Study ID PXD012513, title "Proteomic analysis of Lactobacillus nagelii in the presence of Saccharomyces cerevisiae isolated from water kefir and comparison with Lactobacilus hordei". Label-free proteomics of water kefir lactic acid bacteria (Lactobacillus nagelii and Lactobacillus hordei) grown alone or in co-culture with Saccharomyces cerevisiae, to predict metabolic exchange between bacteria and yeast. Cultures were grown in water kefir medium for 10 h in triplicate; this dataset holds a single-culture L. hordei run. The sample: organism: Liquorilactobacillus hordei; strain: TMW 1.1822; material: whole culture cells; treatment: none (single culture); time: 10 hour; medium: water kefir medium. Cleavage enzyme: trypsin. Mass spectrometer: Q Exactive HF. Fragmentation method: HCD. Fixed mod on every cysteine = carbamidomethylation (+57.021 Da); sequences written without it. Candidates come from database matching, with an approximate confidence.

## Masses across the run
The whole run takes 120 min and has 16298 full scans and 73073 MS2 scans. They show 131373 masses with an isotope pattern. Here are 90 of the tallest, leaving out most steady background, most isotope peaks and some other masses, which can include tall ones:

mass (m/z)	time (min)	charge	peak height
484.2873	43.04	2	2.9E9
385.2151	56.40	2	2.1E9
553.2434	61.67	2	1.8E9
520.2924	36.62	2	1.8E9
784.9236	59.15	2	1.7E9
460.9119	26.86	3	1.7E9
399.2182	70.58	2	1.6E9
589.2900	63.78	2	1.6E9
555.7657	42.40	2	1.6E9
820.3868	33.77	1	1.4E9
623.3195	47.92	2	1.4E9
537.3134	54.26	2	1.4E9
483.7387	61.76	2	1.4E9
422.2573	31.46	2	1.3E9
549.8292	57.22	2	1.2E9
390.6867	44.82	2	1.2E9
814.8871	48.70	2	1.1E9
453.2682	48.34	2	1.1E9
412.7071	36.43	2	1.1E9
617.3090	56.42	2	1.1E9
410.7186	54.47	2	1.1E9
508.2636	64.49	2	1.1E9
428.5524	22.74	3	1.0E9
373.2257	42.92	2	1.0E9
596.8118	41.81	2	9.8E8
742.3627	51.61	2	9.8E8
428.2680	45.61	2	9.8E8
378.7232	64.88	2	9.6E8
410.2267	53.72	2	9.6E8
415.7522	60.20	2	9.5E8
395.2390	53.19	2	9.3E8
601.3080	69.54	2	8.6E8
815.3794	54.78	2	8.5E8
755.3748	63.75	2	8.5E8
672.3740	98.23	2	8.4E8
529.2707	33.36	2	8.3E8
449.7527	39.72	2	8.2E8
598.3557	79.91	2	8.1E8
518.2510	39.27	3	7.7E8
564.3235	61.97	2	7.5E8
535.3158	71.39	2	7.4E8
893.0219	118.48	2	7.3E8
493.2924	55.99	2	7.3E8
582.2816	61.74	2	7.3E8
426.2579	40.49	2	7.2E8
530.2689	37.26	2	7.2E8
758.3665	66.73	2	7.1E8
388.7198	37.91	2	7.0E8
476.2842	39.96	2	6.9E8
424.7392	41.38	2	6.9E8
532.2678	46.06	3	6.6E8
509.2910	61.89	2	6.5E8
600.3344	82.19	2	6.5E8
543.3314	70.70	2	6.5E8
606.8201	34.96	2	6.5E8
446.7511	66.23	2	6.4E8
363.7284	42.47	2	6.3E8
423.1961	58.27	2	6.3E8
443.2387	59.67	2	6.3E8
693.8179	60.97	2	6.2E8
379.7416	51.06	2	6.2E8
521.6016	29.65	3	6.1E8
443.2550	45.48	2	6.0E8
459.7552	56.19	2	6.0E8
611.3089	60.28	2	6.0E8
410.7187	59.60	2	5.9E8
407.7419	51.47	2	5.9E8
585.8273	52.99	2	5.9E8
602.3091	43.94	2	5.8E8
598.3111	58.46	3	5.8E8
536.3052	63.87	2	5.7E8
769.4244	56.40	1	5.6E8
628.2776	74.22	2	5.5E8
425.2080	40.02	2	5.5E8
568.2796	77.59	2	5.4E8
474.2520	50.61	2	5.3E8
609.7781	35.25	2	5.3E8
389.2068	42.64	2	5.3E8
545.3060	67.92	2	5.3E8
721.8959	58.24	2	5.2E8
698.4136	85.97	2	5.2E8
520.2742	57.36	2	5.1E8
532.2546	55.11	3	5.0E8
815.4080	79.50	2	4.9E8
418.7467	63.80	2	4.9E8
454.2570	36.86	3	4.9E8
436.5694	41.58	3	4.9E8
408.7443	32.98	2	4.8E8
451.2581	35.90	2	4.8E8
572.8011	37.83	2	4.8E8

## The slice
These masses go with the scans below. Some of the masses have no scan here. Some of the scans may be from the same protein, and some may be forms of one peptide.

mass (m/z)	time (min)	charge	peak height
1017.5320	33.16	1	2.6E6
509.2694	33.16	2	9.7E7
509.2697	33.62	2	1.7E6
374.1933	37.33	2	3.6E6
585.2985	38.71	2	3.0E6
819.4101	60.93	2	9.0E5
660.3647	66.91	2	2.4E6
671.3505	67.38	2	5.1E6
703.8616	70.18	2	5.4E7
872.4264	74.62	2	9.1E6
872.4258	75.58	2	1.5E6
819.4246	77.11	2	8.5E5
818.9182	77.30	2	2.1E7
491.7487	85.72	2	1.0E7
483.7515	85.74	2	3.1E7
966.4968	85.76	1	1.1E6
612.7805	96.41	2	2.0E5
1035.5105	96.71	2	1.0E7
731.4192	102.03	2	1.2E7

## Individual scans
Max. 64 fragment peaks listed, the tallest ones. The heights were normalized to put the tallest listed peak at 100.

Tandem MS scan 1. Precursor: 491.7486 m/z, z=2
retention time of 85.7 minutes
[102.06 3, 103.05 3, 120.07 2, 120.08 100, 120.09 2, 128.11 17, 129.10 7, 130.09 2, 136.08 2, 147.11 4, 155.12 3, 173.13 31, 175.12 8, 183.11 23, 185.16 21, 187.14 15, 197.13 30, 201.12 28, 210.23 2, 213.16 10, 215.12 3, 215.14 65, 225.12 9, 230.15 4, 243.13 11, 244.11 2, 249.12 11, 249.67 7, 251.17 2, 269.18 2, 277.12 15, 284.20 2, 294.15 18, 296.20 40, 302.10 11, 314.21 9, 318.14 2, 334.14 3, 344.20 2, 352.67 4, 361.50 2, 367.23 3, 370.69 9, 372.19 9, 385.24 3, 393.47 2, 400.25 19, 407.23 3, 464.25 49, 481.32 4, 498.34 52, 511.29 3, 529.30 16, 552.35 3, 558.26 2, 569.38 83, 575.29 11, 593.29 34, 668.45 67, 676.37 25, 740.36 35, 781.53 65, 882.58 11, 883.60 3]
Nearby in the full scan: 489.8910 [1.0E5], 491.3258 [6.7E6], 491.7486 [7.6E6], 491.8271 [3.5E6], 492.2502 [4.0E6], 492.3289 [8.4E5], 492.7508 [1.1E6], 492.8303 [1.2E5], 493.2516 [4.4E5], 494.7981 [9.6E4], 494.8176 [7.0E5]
Rank 1: ELFEGLM[+15.9949]K
Estimated confidence: 99%
Source protein: Glutamine--fructose-6-phosphate aminotransferase [isomerizing] (glmS, A0A3S6QRI9, Liquorilactobacillus hordei)
Ions assigned: 120.08 immonium F, 215.14 a2, 464.25 y4, 740.36 y6, 593.29 y5, 676.37 y6-CH4SO, 400.25 y4-CH4SO, 294.15 y2, 529.30 y5-CH4SO, 277.12 y2-NH3, 575.29 y5-H2O, 243.13 b2, 225.12 b2-H2O, 372.19 b3-H2O, 370.69 y6^2+, 129.10 y1-H2O, 147.11 y1, 230.15 y2-CH4SO, 334.14 internal FEG, 102.06 a1, 407.23 y3, 318.14 internal GLM[+15.9949], 558.26 b5-H2O, 130.09 y1-NH3
Likely interfering peptide: VTLVAPLIR, charge 2, m/z 491.33; its peaks: 175.12 y1, 201.12 b2, 314.21 b3, 498.34 y4, 569.38 y5, 668.45 y6, 781.53 y7, 882.58 y8

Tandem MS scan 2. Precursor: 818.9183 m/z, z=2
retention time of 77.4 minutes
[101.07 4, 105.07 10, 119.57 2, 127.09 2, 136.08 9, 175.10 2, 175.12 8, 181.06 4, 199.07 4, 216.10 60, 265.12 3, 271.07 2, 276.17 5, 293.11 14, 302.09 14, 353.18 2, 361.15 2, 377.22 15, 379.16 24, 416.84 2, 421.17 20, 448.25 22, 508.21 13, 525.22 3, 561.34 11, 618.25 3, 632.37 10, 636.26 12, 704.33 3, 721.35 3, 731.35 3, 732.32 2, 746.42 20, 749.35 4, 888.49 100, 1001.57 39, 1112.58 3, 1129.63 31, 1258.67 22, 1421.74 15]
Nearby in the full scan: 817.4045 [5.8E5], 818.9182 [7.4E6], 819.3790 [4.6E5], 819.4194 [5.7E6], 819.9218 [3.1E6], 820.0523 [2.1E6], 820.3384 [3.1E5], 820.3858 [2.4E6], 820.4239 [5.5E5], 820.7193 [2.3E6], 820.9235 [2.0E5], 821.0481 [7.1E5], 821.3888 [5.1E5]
Rank 1: SQYEQIAANALATTR
Estimated confidence: 99%
Source protein: Glutamine--fructose-6-phosphate aminotransferase [isomerizing] (glmS, A0A3S6QRI9, Liquorilactobacillus hordei)
Ions assigned: 888.49 y9, 216.10 b2, 1001.57 y10, 1129.63 y11, 379.16 b3, 448.25 y4, 1258.67 y12, 746.42 y7, 421.17 internal QYE, 1421.74 y13, 377.22 y3, 293.11 internal YE, 508.21 b4, 636.26 b5, 561.34 y5, 632.37 y6, 136.08 immonium Y, 175.12 y1, 276.17 y2, 749.35 b6, 199.07 b2-NH3, 101.07 immonium Q, 618.25 b5-H2O, 721.35 a6, 265.12 internal YE-CO, 732.32 b6-NH3, 361.15 b3-H2O

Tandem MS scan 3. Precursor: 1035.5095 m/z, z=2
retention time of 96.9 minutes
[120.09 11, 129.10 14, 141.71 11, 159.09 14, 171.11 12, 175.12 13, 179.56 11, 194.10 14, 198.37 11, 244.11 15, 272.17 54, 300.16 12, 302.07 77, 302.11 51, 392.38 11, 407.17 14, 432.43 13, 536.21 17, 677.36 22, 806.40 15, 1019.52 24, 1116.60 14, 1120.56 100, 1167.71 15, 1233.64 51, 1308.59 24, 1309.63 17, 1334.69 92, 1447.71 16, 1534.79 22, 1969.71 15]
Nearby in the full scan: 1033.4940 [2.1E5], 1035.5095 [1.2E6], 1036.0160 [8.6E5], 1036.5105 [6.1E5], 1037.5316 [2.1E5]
Rank 1: WGYESLTITNVENSTLSR
Estimated confidence: 99%
Source protein: Glutamine--fructose-6-phosphate aminotransferase [isomerizing] (glmS, A0A3S6QRI9, Liquorilactobacillus hordei)
Ions assigned: 1120.56 y10, 1334.69 y12, 1233.64 y11, 1019.52 y9, 677.36 y6, 1534.79 y14, 536.21 b4, 244.11 b2, 806.40 y7, 407.17 b3, 159.09 immonium W, 175.12 y1

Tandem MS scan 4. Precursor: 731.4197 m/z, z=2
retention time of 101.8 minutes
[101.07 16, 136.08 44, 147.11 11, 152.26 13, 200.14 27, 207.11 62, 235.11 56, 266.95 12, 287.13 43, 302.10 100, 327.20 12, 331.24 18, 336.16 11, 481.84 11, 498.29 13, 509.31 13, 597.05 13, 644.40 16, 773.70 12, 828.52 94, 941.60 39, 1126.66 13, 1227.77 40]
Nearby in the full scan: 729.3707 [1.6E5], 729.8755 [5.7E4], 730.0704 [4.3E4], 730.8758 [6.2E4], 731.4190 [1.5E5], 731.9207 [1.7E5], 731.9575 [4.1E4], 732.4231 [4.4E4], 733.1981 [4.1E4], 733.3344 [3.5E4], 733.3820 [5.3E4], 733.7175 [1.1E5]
Rank 1: AYTGQIALEAILAK
Estimated confidence: 99%
Source protein: Glutamine--fructose-6-phosphate aminotransferase [isomerizing] (glmS, A0A3S6QRI9, Liquorilactobacillus hordei)
Ions assigned: 828.52 y8, 207.11 a2, 235.11 b2, 136.08 immonium Y, 287.13 internal TGQ, 941.60 y9, 200.14 y2-H2O, 331.24 y3, 101.07 immonium Q, 644.40 y6, 336.16 b3, 147.11 y1

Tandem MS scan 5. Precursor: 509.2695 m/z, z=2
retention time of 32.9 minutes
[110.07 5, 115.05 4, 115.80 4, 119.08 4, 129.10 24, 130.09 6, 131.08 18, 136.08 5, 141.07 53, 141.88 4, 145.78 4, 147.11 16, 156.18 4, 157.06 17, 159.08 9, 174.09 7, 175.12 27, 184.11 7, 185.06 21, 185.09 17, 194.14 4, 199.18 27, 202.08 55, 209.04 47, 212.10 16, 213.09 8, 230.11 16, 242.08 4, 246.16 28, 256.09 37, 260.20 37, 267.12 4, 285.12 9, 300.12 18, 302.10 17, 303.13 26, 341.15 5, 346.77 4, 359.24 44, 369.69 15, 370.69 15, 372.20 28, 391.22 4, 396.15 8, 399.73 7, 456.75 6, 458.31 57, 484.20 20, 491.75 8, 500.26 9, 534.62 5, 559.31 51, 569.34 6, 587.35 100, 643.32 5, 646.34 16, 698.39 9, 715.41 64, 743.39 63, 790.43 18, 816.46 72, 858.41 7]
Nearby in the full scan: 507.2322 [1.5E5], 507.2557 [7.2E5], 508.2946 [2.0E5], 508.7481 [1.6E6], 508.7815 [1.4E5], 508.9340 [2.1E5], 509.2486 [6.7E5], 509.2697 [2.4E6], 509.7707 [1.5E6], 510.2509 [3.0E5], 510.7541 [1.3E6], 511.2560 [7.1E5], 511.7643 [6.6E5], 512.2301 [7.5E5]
Rank 1: SNTQEVLAR
Estimated confidence: 99%
Source protein: Glutamine--fructose-6-phosphate aminotransferase [isomerizing] (glmS, A0A3S6QRI9, Liquorilactobacillus hordei)
Ions assigned: 587.35 y5, 816.46 y7, 715.41 y6, 458.31 y4, 202.08 b2, 359.24 y3, 246.16 y2, 175.12 y1, 303.13 b3, 185.06 b2-NH3, 212.10 internal TQ-H2O, 230.11 internal TQ, 285.12 b3-H2O, 500.26 precursor-H2O^2+, 698.39 y6-NH3, 174.09 a2, 399.73 y7-H2O^2+, 569.34 y5-H2O, 456.75 y8-H2O^2+
Likely interfering peptide: GTDPSPSDIK, charge 2, m/z 508.75; its peaks: 147.11 y1, 159.08 b2, 260.20 y2, 559.31 y5, 646.34 y6, 743.39 y7, 858.41 y8

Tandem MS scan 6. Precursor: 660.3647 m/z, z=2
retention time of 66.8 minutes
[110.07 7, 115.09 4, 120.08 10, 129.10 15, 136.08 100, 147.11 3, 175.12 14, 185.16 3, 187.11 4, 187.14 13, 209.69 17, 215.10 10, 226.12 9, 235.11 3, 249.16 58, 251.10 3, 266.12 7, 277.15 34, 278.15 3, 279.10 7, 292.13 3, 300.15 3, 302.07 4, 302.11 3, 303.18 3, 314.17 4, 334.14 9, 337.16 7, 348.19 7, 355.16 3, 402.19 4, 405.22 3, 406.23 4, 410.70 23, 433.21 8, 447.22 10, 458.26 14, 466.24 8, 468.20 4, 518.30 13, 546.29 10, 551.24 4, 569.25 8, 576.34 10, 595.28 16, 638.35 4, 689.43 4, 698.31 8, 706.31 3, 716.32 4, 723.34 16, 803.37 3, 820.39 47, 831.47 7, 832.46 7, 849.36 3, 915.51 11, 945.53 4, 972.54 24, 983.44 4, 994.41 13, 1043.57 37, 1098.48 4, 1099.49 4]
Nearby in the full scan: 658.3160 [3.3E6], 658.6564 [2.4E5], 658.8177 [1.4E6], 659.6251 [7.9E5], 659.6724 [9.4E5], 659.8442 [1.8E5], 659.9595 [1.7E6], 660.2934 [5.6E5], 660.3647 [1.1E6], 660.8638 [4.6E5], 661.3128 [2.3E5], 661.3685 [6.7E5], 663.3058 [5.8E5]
Rank 1: LYAGPEIAVASTK
Estimated confidence: 99%
Source protein: Glutamine--fructose-6-phosphate aminotransferase [isomerizing] (glmS, A0A3S6QRI9, Liquorilactobacillus hordei)
Ions assigned: 136.08 immonium Y, 249.16 a2, 1043.57 y11, 277.15 b2, 972.54 y10, 129.10 y1-H2O, 458.26 y9^2+, 915.51 y9, 576.34 y6, 226.12 internal AGP, 348.19 b3, 689.43 y7, 406.23 y4, 314.17 internal EIA, 355.16 internal AGPE, 292.13 internal YAG, 147.11 y1, 405.22 b4, 235.11 internal YA

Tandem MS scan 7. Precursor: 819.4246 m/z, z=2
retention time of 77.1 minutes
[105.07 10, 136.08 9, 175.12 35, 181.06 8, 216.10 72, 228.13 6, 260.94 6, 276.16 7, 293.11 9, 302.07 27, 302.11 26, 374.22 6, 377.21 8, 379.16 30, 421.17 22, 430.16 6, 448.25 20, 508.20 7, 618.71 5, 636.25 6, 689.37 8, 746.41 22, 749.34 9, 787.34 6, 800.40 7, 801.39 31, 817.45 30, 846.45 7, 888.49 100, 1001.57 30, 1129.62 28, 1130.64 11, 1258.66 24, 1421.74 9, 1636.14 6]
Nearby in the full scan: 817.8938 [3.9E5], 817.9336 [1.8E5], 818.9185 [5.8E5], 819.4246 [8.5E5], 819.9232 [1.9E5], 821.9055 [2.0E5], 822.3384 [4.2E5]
Rank 1: SQYEQIAANALATTR as its M+1 isotope
Estimated confidence: 90%
Source protein: Glutamine--fructose-6-phosphate aminotransferase [isomerizing] (glmS, A0A3S6QRI9, Liquorilactobacillus hordei)
Ions assigned: 888.49 y9, 216.10 b2, 175.12 y1, 1001.57 y10, 817.45 y8, 379.16 b3, 1129.62 y11, 1258.66 y12, 746.41 y7, 421.17 internal QYE, 448.25 y4, 1421.74 y13, 136.08 immonium Y, 749.34 b6, 293.11 internal YE, 377.21 y3, 508.20 b4, 276.16 y2, 636.25 b5

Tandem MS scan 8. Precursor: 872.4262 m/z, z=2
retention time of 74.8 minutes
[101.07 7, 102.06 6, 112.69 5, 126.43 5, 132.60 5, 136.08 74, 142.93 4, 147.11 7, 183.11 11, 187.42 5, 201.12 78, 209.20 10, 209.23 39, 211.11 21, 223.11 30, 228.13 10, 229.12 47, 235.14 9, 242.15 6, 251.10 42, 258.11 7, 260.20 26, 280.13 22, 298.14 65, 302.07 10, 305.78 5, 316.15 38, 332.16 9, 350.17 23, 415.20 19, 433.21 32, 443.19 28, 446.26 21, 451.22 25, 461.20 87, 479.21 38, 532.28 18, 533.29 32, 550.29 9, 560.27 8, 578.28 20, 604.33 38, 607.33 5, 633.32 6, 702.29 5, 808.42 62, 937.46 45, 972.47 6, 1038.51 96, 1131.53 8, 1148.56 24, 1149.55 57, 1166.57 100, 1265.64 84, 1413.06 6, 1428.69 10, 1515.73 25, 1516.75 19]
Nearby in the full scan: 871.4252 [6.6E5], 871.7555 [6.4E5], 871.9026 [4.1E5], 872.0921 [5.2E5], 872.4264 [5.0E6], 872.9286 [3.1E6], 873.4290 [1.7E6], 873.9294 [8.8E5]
Rank 1: EVSYVQTEGFASGELK
Estimated confidence: 99%
Source protein: Glutamine--fructose-6-phosphate aminotransferase [isomerizing] (glmS, A0A3S6QRI9, Liquorilactobacillus hordei)
Ions assigned: 1166.57 y11, 1038.51 y10, 461.20 b4-H2O, 1265.64 y12, 201.12 a2, 136.08 immonium Y, 298.14 b3-H2O, 808.42 y8, 1149.55 y11-NH3, 229.12 b2, 937.46 y9, 251.10 internal SY, 316.15 b3, 604.33 y6, 479.21 b4, 533.29 y5, 223.11 internal SY-CO, 260.20 y2, 451.22 a4, 1515.73 y14, 1148.56 y11-H2O, 350.17 internal VSY, 446.26 y4, 211.11 b2-H2O, 578.28 b5, 228.13 internal VQ, 1428.69 y13, 332.16 internal VSY-H2O, 550.29 a5, 560.27 b5-H2O, 147.11 y1, 101.07 immonium Q, 102.06 a1, 633.32 y12^2+

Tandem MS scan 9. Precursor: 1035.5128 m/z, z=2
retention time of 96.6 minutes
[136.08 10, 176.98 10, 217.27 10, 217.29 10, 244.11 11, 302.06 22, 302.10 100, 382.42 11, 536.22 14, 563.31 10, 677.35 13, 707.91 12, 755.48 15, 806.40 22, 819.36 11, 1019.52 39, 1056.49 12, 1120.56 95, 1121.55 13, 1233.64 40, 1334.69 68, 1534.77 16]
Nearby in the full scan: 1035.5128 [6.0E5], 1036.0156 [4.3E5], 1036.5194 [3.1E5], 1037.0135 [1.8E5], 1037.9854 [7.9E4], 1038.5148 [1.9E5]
The same precursor as scan 3 and at about the same time. Recurring here: that scan's b2, b4, y6, y7, y9, y10, y11 and y12.
Rank 1: WGYESLTITNVENSTLSR
Estimated confidence: 99%
Source protein: Glutamine--fructose-6-phosphate aminotransferase [isomerizing] (glmS, A0A3S6QRI9, Liquorilactobacillus hordei)
Ions assigned: 1120.56 y10, 1334.69 y12, 1233.64 y11, 1019.52 y9, 806.40 y7, 536.22 b4, 677.35 y6, 819.36 b7-H2O, 244.11 b2, 136.08 immonium Y, 563.31 y5

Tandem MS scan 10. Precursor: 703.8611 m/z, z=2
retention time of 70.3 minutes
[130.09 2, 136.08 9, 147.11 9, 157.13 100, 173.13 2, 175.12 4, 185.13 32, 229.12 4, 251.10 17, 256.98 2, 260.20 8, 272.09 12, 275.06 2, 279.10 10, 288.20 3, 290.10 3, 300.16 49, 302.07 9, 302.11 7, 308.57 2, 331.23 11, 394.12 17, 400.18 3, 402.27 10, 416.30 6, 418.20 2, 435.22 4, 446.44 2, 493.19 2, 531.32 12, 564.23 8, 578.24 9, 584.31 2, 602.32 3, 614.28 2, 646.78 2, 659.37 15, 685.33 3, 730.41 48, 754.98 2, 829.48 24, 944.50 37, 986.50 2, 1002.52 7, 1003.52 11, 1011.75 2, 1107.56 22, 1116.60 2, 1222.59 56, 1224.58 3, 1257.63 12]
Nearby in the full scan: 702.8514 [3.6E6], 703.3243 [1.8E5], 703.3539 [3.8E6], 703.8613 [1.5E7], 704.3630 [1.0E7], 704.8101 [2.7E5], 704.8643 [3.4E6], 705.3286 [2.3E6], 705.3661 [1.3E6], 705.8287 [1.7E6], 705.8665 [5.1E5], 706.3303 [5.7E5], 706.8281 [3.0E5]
Rank 1: AIDYDVAQEAALK
Estimated confidence: 99%
Source protein: Glutamine--fructose-6-phosphate aminotransferase [isomerizing] (glmS, A0A3S6QRI9, Liquorilactobacillus hordei)
Ions assigned: 157.13 a2, 1222.59 y11, 300.16 b3, 730.41 y7, 944.50 y9, 185.13 b2, 829.48 y8, 1107.56 y10, 394.12 internal DYD, 251.10 internal DY-CO, 659.37 y6, 531.32 y5, 331.23 y3, 402.27 y4, 279.10 internal DY, 147.11 y1, 578.24 b5, 136.08 immonium Y, 260.20 y2, 229.12 internal ID, 400.18 internal AQEA, 493.19 internal DYDV, 130.09 y1-NH3

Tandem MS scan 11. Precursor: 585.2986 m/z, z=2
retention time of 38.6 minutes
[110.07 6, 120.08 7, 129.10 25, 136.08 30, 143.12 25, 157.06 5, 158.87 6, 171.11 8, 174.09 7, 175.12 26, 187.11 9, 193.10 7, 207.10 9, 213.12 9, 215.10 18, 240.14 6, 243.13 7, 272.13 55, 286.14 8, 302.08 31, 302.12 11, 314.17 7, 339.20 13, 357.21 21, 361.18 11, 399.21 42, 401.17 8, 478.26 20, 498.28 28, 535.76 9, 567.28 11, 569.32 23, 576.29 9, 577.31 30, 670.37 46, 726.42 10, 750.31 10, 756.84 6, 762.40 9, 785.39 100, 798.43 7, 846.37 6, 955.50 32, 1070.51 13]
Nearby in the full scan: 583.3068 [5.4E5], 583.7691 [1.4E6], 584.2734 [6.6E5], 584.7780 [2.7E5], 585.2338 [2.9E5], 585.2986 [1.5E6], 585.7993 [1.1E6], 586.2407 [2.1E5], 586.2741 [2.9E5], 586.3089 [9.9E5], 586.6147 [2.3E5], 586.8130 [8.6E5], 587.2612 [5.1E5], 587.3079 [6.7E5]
Rank 1: none found

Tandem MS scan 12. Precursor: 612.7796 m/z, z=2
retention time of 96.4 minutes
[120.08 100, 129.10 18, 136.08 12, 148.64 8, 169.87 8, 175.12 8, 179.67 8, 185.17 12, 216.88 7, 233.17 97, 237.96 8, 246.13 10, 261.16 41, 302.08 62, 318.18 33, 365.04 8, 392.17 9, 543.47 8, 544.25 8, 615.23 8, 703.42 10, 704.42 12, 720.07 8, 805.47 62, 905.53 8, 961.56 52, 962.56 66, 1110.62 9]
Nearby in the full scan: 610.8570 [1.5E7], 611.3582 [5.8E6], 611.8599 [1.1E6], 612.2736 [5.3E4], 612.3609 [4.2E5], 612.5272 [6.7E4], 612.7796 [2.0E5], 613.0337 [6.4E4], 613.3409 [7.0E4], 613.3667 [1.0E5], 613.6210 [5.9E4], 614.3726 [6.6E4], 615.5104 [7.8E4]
Rank 1: unassigned

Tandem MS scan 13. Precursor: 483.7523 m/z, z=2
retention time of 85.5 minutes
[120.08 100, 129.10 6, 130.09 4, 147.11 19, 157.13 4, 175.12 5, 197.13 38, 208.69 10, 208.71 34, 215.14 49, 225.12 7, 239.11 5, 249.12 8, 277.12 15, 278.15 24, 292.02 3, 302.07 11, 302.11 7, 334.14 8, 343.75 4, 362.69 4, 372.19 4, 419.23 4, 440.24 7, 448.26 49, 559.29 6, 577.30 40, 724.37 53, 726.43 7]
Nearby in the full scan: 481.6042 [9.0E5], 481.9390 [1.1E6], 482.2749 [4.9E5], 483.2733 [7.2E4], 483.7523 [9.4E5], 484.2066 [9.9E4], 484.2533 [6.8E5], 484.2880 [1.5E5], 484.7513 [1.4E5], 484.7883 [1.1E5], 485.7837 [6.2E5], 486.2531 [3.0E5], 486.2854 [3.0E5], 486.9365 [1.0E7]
Relative to scan 1, this peptide measures about 15.99 Da lighter. Recurring here: scan 1's y1. Moved by the same mass, divided by the ion's charge: that scan's y2 to 278.15, y4 to 448.26, y5 to 577.30, y6 to 724.37, y6^2+ to 362.69.
Rank 1: ELFEGLMK
Estimated confidence: 99%
Source protein: Glutamine--fructose-6-phosphate aminotransferase [isomerizing] (glmS, A0A3S6QRI9, Liquorilactobacillus hordei)
Ions assigned: 120.08 immonium F, 724.37 y6, 215.14 a2, 448.26 y4, 577.30 y5, 278.15 y2, 147.11 y1, 277.12 internal FE, 334.14 internal FEG, 249.12 internal FE-CO, 225.12 b2-H2O, 129.10 y1-H2O, 559.29 y5-H2O, 419.23 y7^2+, 362.69 y6^2+, 130.09 y1-NH3, 372.19 b3-H2O

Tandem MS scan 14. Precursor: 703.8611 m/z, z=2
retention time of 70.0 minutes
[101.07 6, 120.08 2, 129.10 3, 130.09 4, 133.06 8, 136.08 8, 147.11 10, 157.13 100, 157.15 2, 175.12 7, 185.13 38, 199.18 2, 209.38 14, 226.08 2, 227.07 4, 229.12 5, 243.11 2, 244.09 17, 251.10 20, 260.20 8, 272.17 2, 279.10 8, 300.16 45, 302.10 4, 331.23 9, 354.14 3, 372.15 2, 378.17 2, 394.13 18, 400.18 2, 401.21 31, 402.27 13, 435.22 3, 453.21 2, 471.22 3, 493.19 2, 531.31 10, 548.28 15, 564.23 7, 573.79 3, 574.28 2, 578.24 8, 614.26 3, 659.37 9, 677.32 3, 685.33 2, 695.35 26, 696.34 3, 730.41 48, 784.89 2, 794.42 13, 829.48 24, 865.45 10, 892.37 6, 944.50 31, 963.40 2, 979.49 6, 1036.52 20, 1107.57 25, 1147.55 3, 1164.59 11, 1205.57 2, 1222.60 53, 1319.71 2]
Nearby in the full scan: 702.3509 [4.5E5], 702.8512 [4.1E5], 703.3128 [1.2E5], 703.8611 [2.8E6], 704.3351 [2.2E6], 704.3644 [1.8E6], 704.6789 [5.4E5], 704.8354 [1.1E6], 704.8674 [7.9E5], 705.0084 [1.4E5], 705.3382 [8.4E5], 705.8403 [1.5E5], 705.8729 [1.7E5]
Same precursor as scan 10 and at about the same time. Recurring here: that scan's y4, y5, y6, y7, y8, y9, y10 and y11.
Rank 1: AIDYDVAQEAALK
Estimated confidence: 99%
Source protein: Glutamine--fructose-6-phosphate aminotransferase [isomerizing] (glmS, A0A3S6QRI9, Liquorilactobacillus hordei)
Ions assigned: 157.13 a2, 1222.60 y11, 730.41 y7, 300.16 b3, 185.13 b2, 944.50 y9, 695.35 precursor-NH3^2+, 1107.57 y10, 829.48 y8, 251.10 internal DY-CO, 394.13 internal DYD, 402.27 y4, 147.11 y1, 531.31 y5, 659.37 y6, 331.23 y3, 279.10 internal DY, 260.20 y2, 136.08 immonium Y, 578.24 b5, 101.07 immonium Q, 229.12 internal ID, 130.09 y1-NH3, 677.32 b6, 129.10 y1-H2O, 493.19 internal DYDV, 1205.57 y11-NH3, 378.17 internal YDV
Likely interfering peptide: DQQGNAVFFPER, charge 2, m/z 704.34; its peaks: 175.12 y1, 244.09 b2, 372.15 b3, 401.21 y3, 548.28 y4, 794.42 y6, 979.49 y8, 1036.52 y9

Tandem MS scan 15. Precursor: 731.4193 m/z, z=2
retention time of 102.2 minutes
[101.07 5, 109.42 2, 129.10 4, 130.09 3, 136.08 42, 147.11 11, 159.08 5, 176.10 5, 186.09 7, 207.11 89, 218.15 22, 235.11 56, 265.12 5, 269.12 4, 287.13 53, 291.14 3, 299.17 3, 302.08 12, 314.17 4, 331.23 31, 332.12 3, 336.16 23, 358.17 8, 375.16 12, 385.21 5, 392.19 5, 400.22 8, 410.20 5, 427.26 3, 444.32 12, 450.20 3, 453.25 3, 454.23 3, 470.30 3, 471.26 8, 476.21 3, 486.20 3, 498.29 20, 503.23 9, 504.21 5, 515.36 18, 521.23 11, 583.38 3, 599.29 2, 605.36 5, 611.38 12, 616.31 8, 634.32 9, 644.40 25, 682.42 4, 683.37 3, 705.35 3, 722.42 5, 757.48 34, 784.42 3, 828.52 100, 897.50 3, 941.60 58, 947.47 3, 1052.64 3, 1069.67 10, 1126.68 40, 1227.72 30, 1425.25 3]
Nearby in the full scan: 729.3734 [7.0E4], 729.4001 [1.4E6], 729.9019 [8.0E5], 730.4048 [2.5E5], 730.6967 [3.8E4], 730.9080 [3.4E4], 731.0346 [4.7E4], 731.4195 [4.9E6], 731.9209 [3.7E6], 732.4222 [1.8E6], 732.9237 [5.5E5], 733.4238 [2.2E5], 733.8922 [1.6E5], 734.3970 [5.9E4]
The same precursor as scan 4 and at about the same time. The peaks in common include scan 4's b2, b3, y1, y3, y6, y8 and y9.
Rank 1: AYTGQIALEAILAK
Estimated confidence: 99%
Source protein: Glutamine--fructose-6-phosphate aminotransferase [isomerizing] (glmS, A0A3S6QRI9, Liquorilactobacillus hordei)
Ions assigned: 828.52 y8, 207.11 a2, 941.60 y9, 235.11 b2, 287.13 internal TGQ, 136.08 immonium Y, 1126.68 y11, 757.48 y7, 331.23 y3, 1227.72 y12, 644.40 y6, 336.16 b3, 218.15 y2, 515.36 y5, 375.16 b4-H2O, 444.32 y4, 521.23 b5, 147.11 y1, 1069.67 y10, 503.23 b5-H2O, 634.32 b6, 616.31 b6-H2O, 400.22 internal TGQI, 186.09 internal GQ, 101.07 immonium Q, 265.12 internal YT, 159.08 internal TG, 385.21 internal ALEA, 605.36 y12-H2O^2+, 504.21 b5-NH3, 722.42 precursor-H2O^2+, 129.10 y1-H2O, 269.12 internal TGQ-H2O, 314.17 internal ALE, 427.26 internal IALE, 450.20 internal YTGQ, 705.35 b7, 130.09 y1-NH3, 299.17 internal GQI, 947.47 b9, 1052.64 y10-NH3

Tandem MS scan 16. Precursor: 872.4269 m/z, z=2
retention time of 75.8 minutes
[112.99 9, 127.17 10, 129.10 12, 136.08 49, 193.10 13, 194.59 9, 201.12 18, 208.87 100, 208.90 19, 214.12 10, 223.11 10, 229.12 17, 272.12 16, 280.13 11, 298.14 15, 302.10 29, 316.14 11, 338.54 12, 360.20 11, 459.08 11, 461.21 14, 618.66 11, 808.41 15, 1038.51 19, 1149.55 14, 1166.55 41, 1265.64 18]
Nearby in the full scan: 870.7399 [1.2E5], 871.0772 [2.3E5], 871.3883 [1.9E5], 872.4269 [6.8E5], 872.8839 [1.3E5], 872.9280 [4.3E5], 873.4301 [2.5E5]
Same precursor as scan 8. Shared peaks include that scan's b2, b3, y8, y10, y11 and y12.
Rank 1: EVSYVQTEGFASGELK
Estimated confidence: 90%
Source protein: Glutamine--fructose-6-phosphate aminotransferase [isomerizing] (glmS, A0A3S6QRI9, Liquorilactobacillus hordei)
Ions assigned: 136.08 immonium Y, 1166.55 y11, 1038.51 y10, 201.12 a2, 1265.64 y12, 229.12 b2, 808.41 y8, 298.14 b3-H2O, 1149.55 y11-NH3, 461.21 b4-H2O, 129.10 y1-H2O, 316.14 b3

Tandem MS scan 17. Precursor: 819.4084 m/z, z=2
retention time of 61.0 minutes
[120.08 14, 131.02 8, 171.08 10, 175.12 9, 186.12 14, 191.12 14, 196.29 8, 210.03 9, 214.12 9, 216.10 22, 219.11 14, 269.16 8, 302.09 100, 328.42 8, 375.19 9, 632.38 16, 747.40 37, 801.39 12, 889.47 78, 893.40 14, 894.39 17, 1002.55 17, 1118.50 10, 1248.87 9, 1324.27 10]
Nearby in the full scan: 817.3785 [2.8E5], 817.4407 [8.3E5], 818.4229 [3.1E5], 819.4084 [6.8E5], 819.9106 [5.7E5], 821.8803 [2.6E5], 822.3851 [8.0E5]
Against scan 2, this peptide measures about 0.98 Da heavier. The peaks in common include that scan's b2, y1 and y6. Moved by the same mass: scan 2's y7 to 747.40, y9 to 889.47, y10 to 1002.55.
Rank 1: SQYEQIAAN[+0.9840]ALATTR
Estimated confidence: 90%
Source protein: Glutamine--fructose-6-phosphate aminotransferase [isomerizing] (glmS, A0A3S6QRI9, Liquorilactobacillus hordei)
Ions assigned: 889.47 y9, 747.40 y7, 216.10 b2, 1002.55 y10, 632.38 y6, 175.12 y1

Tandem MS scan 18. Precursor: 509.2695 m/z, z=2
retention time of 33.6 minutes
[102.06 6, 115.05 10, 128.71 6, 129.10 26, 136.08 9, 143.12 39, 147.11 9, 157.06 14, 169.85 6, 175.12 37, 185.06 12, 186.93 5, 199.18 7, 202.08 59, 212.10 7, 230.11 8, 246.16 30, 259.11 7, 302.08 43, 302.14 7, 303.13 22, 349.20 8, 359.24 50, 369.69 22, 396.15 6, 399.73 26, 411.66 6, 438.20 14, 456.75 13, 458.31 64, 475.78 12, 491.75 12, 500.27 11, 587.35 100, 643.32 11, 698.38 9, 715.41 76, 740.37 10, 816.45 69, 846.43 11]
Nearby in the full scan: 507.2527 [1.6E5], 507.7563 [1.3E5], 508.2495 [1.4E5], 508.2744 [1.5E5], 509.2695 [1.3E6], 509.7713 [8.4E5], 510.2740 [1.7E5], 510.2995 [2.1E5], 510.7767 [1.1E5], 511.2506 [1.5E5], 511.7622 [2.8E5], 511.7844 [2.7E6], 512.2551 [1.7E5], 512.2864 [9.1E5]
The same precursor as scan 5. Shared peaks include that scan's b3, y1, y2, y3, y4, y5, y6 and y7.
Rank 1: SNTQEVLAR
Estimated confidence: 99%
Source protein: Glutamine--fructose-6-phosphate aminotransferase [isomerizing] (glmS, A0A3S6QRI9, Liquorilactobacillus hordei)
Ions assigned: 587.35 y5, 715.41 y6, 816.45 y7, 458.31 y4, 202.08 b2, 359.24 y3, 175.12 y1, 246.16 y2, 399.73 y7-H2O^2+, 303.13 b3, 456.75 y8-H2O^2+, 185.06 b2-NH3, 500.27 precursor-H2O^2+, 698.38 y6-NH3, 230.11 internal TQ, 349.20 y6-H2O^2+, 212.10 internal TQ-H2O, 102.06 immonium E

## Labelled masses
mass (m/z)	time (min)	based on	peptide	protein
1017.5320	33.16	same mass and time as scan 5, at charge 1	SNTQEVLAR	glmS
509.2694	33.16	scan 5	SNTQEVLAR	glmS
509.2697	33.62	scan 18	SNTQEVLAR	glmS
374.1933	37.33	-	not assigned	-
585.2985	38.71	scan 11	not assigned	-
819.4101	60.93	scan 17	SQYEQIAAN[+0.9840]ALATTR	glmS
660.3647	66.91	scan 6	LYAGPEIAVASTK	glmS
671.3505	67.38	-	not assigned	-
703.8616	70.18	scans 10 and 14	AIDYDVAQEAALK	glmS
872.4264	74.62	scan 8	EVSYVQTEGFASGELK	glmS
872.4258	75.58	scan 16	EVSYVQTEGFASGELK	glmS
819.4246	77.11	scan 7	SQYEQIAANALATTR as its M+1 isotope	glmS
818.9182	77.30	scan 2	SQYEQIAANALATTR	glmS
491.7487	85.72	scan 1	ELFEGLM[+15.9949]K	glmS
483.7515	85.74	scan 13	ELFEGLMK	glmS
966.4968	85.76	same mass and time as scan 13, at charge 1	ELFEGLMK	glmS
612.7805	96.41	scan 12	not assigned	-
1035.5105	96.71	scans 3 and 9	WGYESLTITNVENSTLSR	glmS
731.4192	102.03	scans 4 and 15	AYTGQIALEAILAK	glmS

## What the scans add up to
- Scans 1, 2, 3, 4, 5, 6, 7, 8, 9, 10, 13, 14, 15, 16, 17 and 18: 8 peptides of Glutamine--fructose-6-phosphate aminotransferase [isomerizing] (glmS, A0A3S6QRI9, Liquorilactobacillus hordei). These scans cover residues 314-321, 367-384, 392-418, 453-467, 475-487, 490-505 and 533-541 of its 606 residues.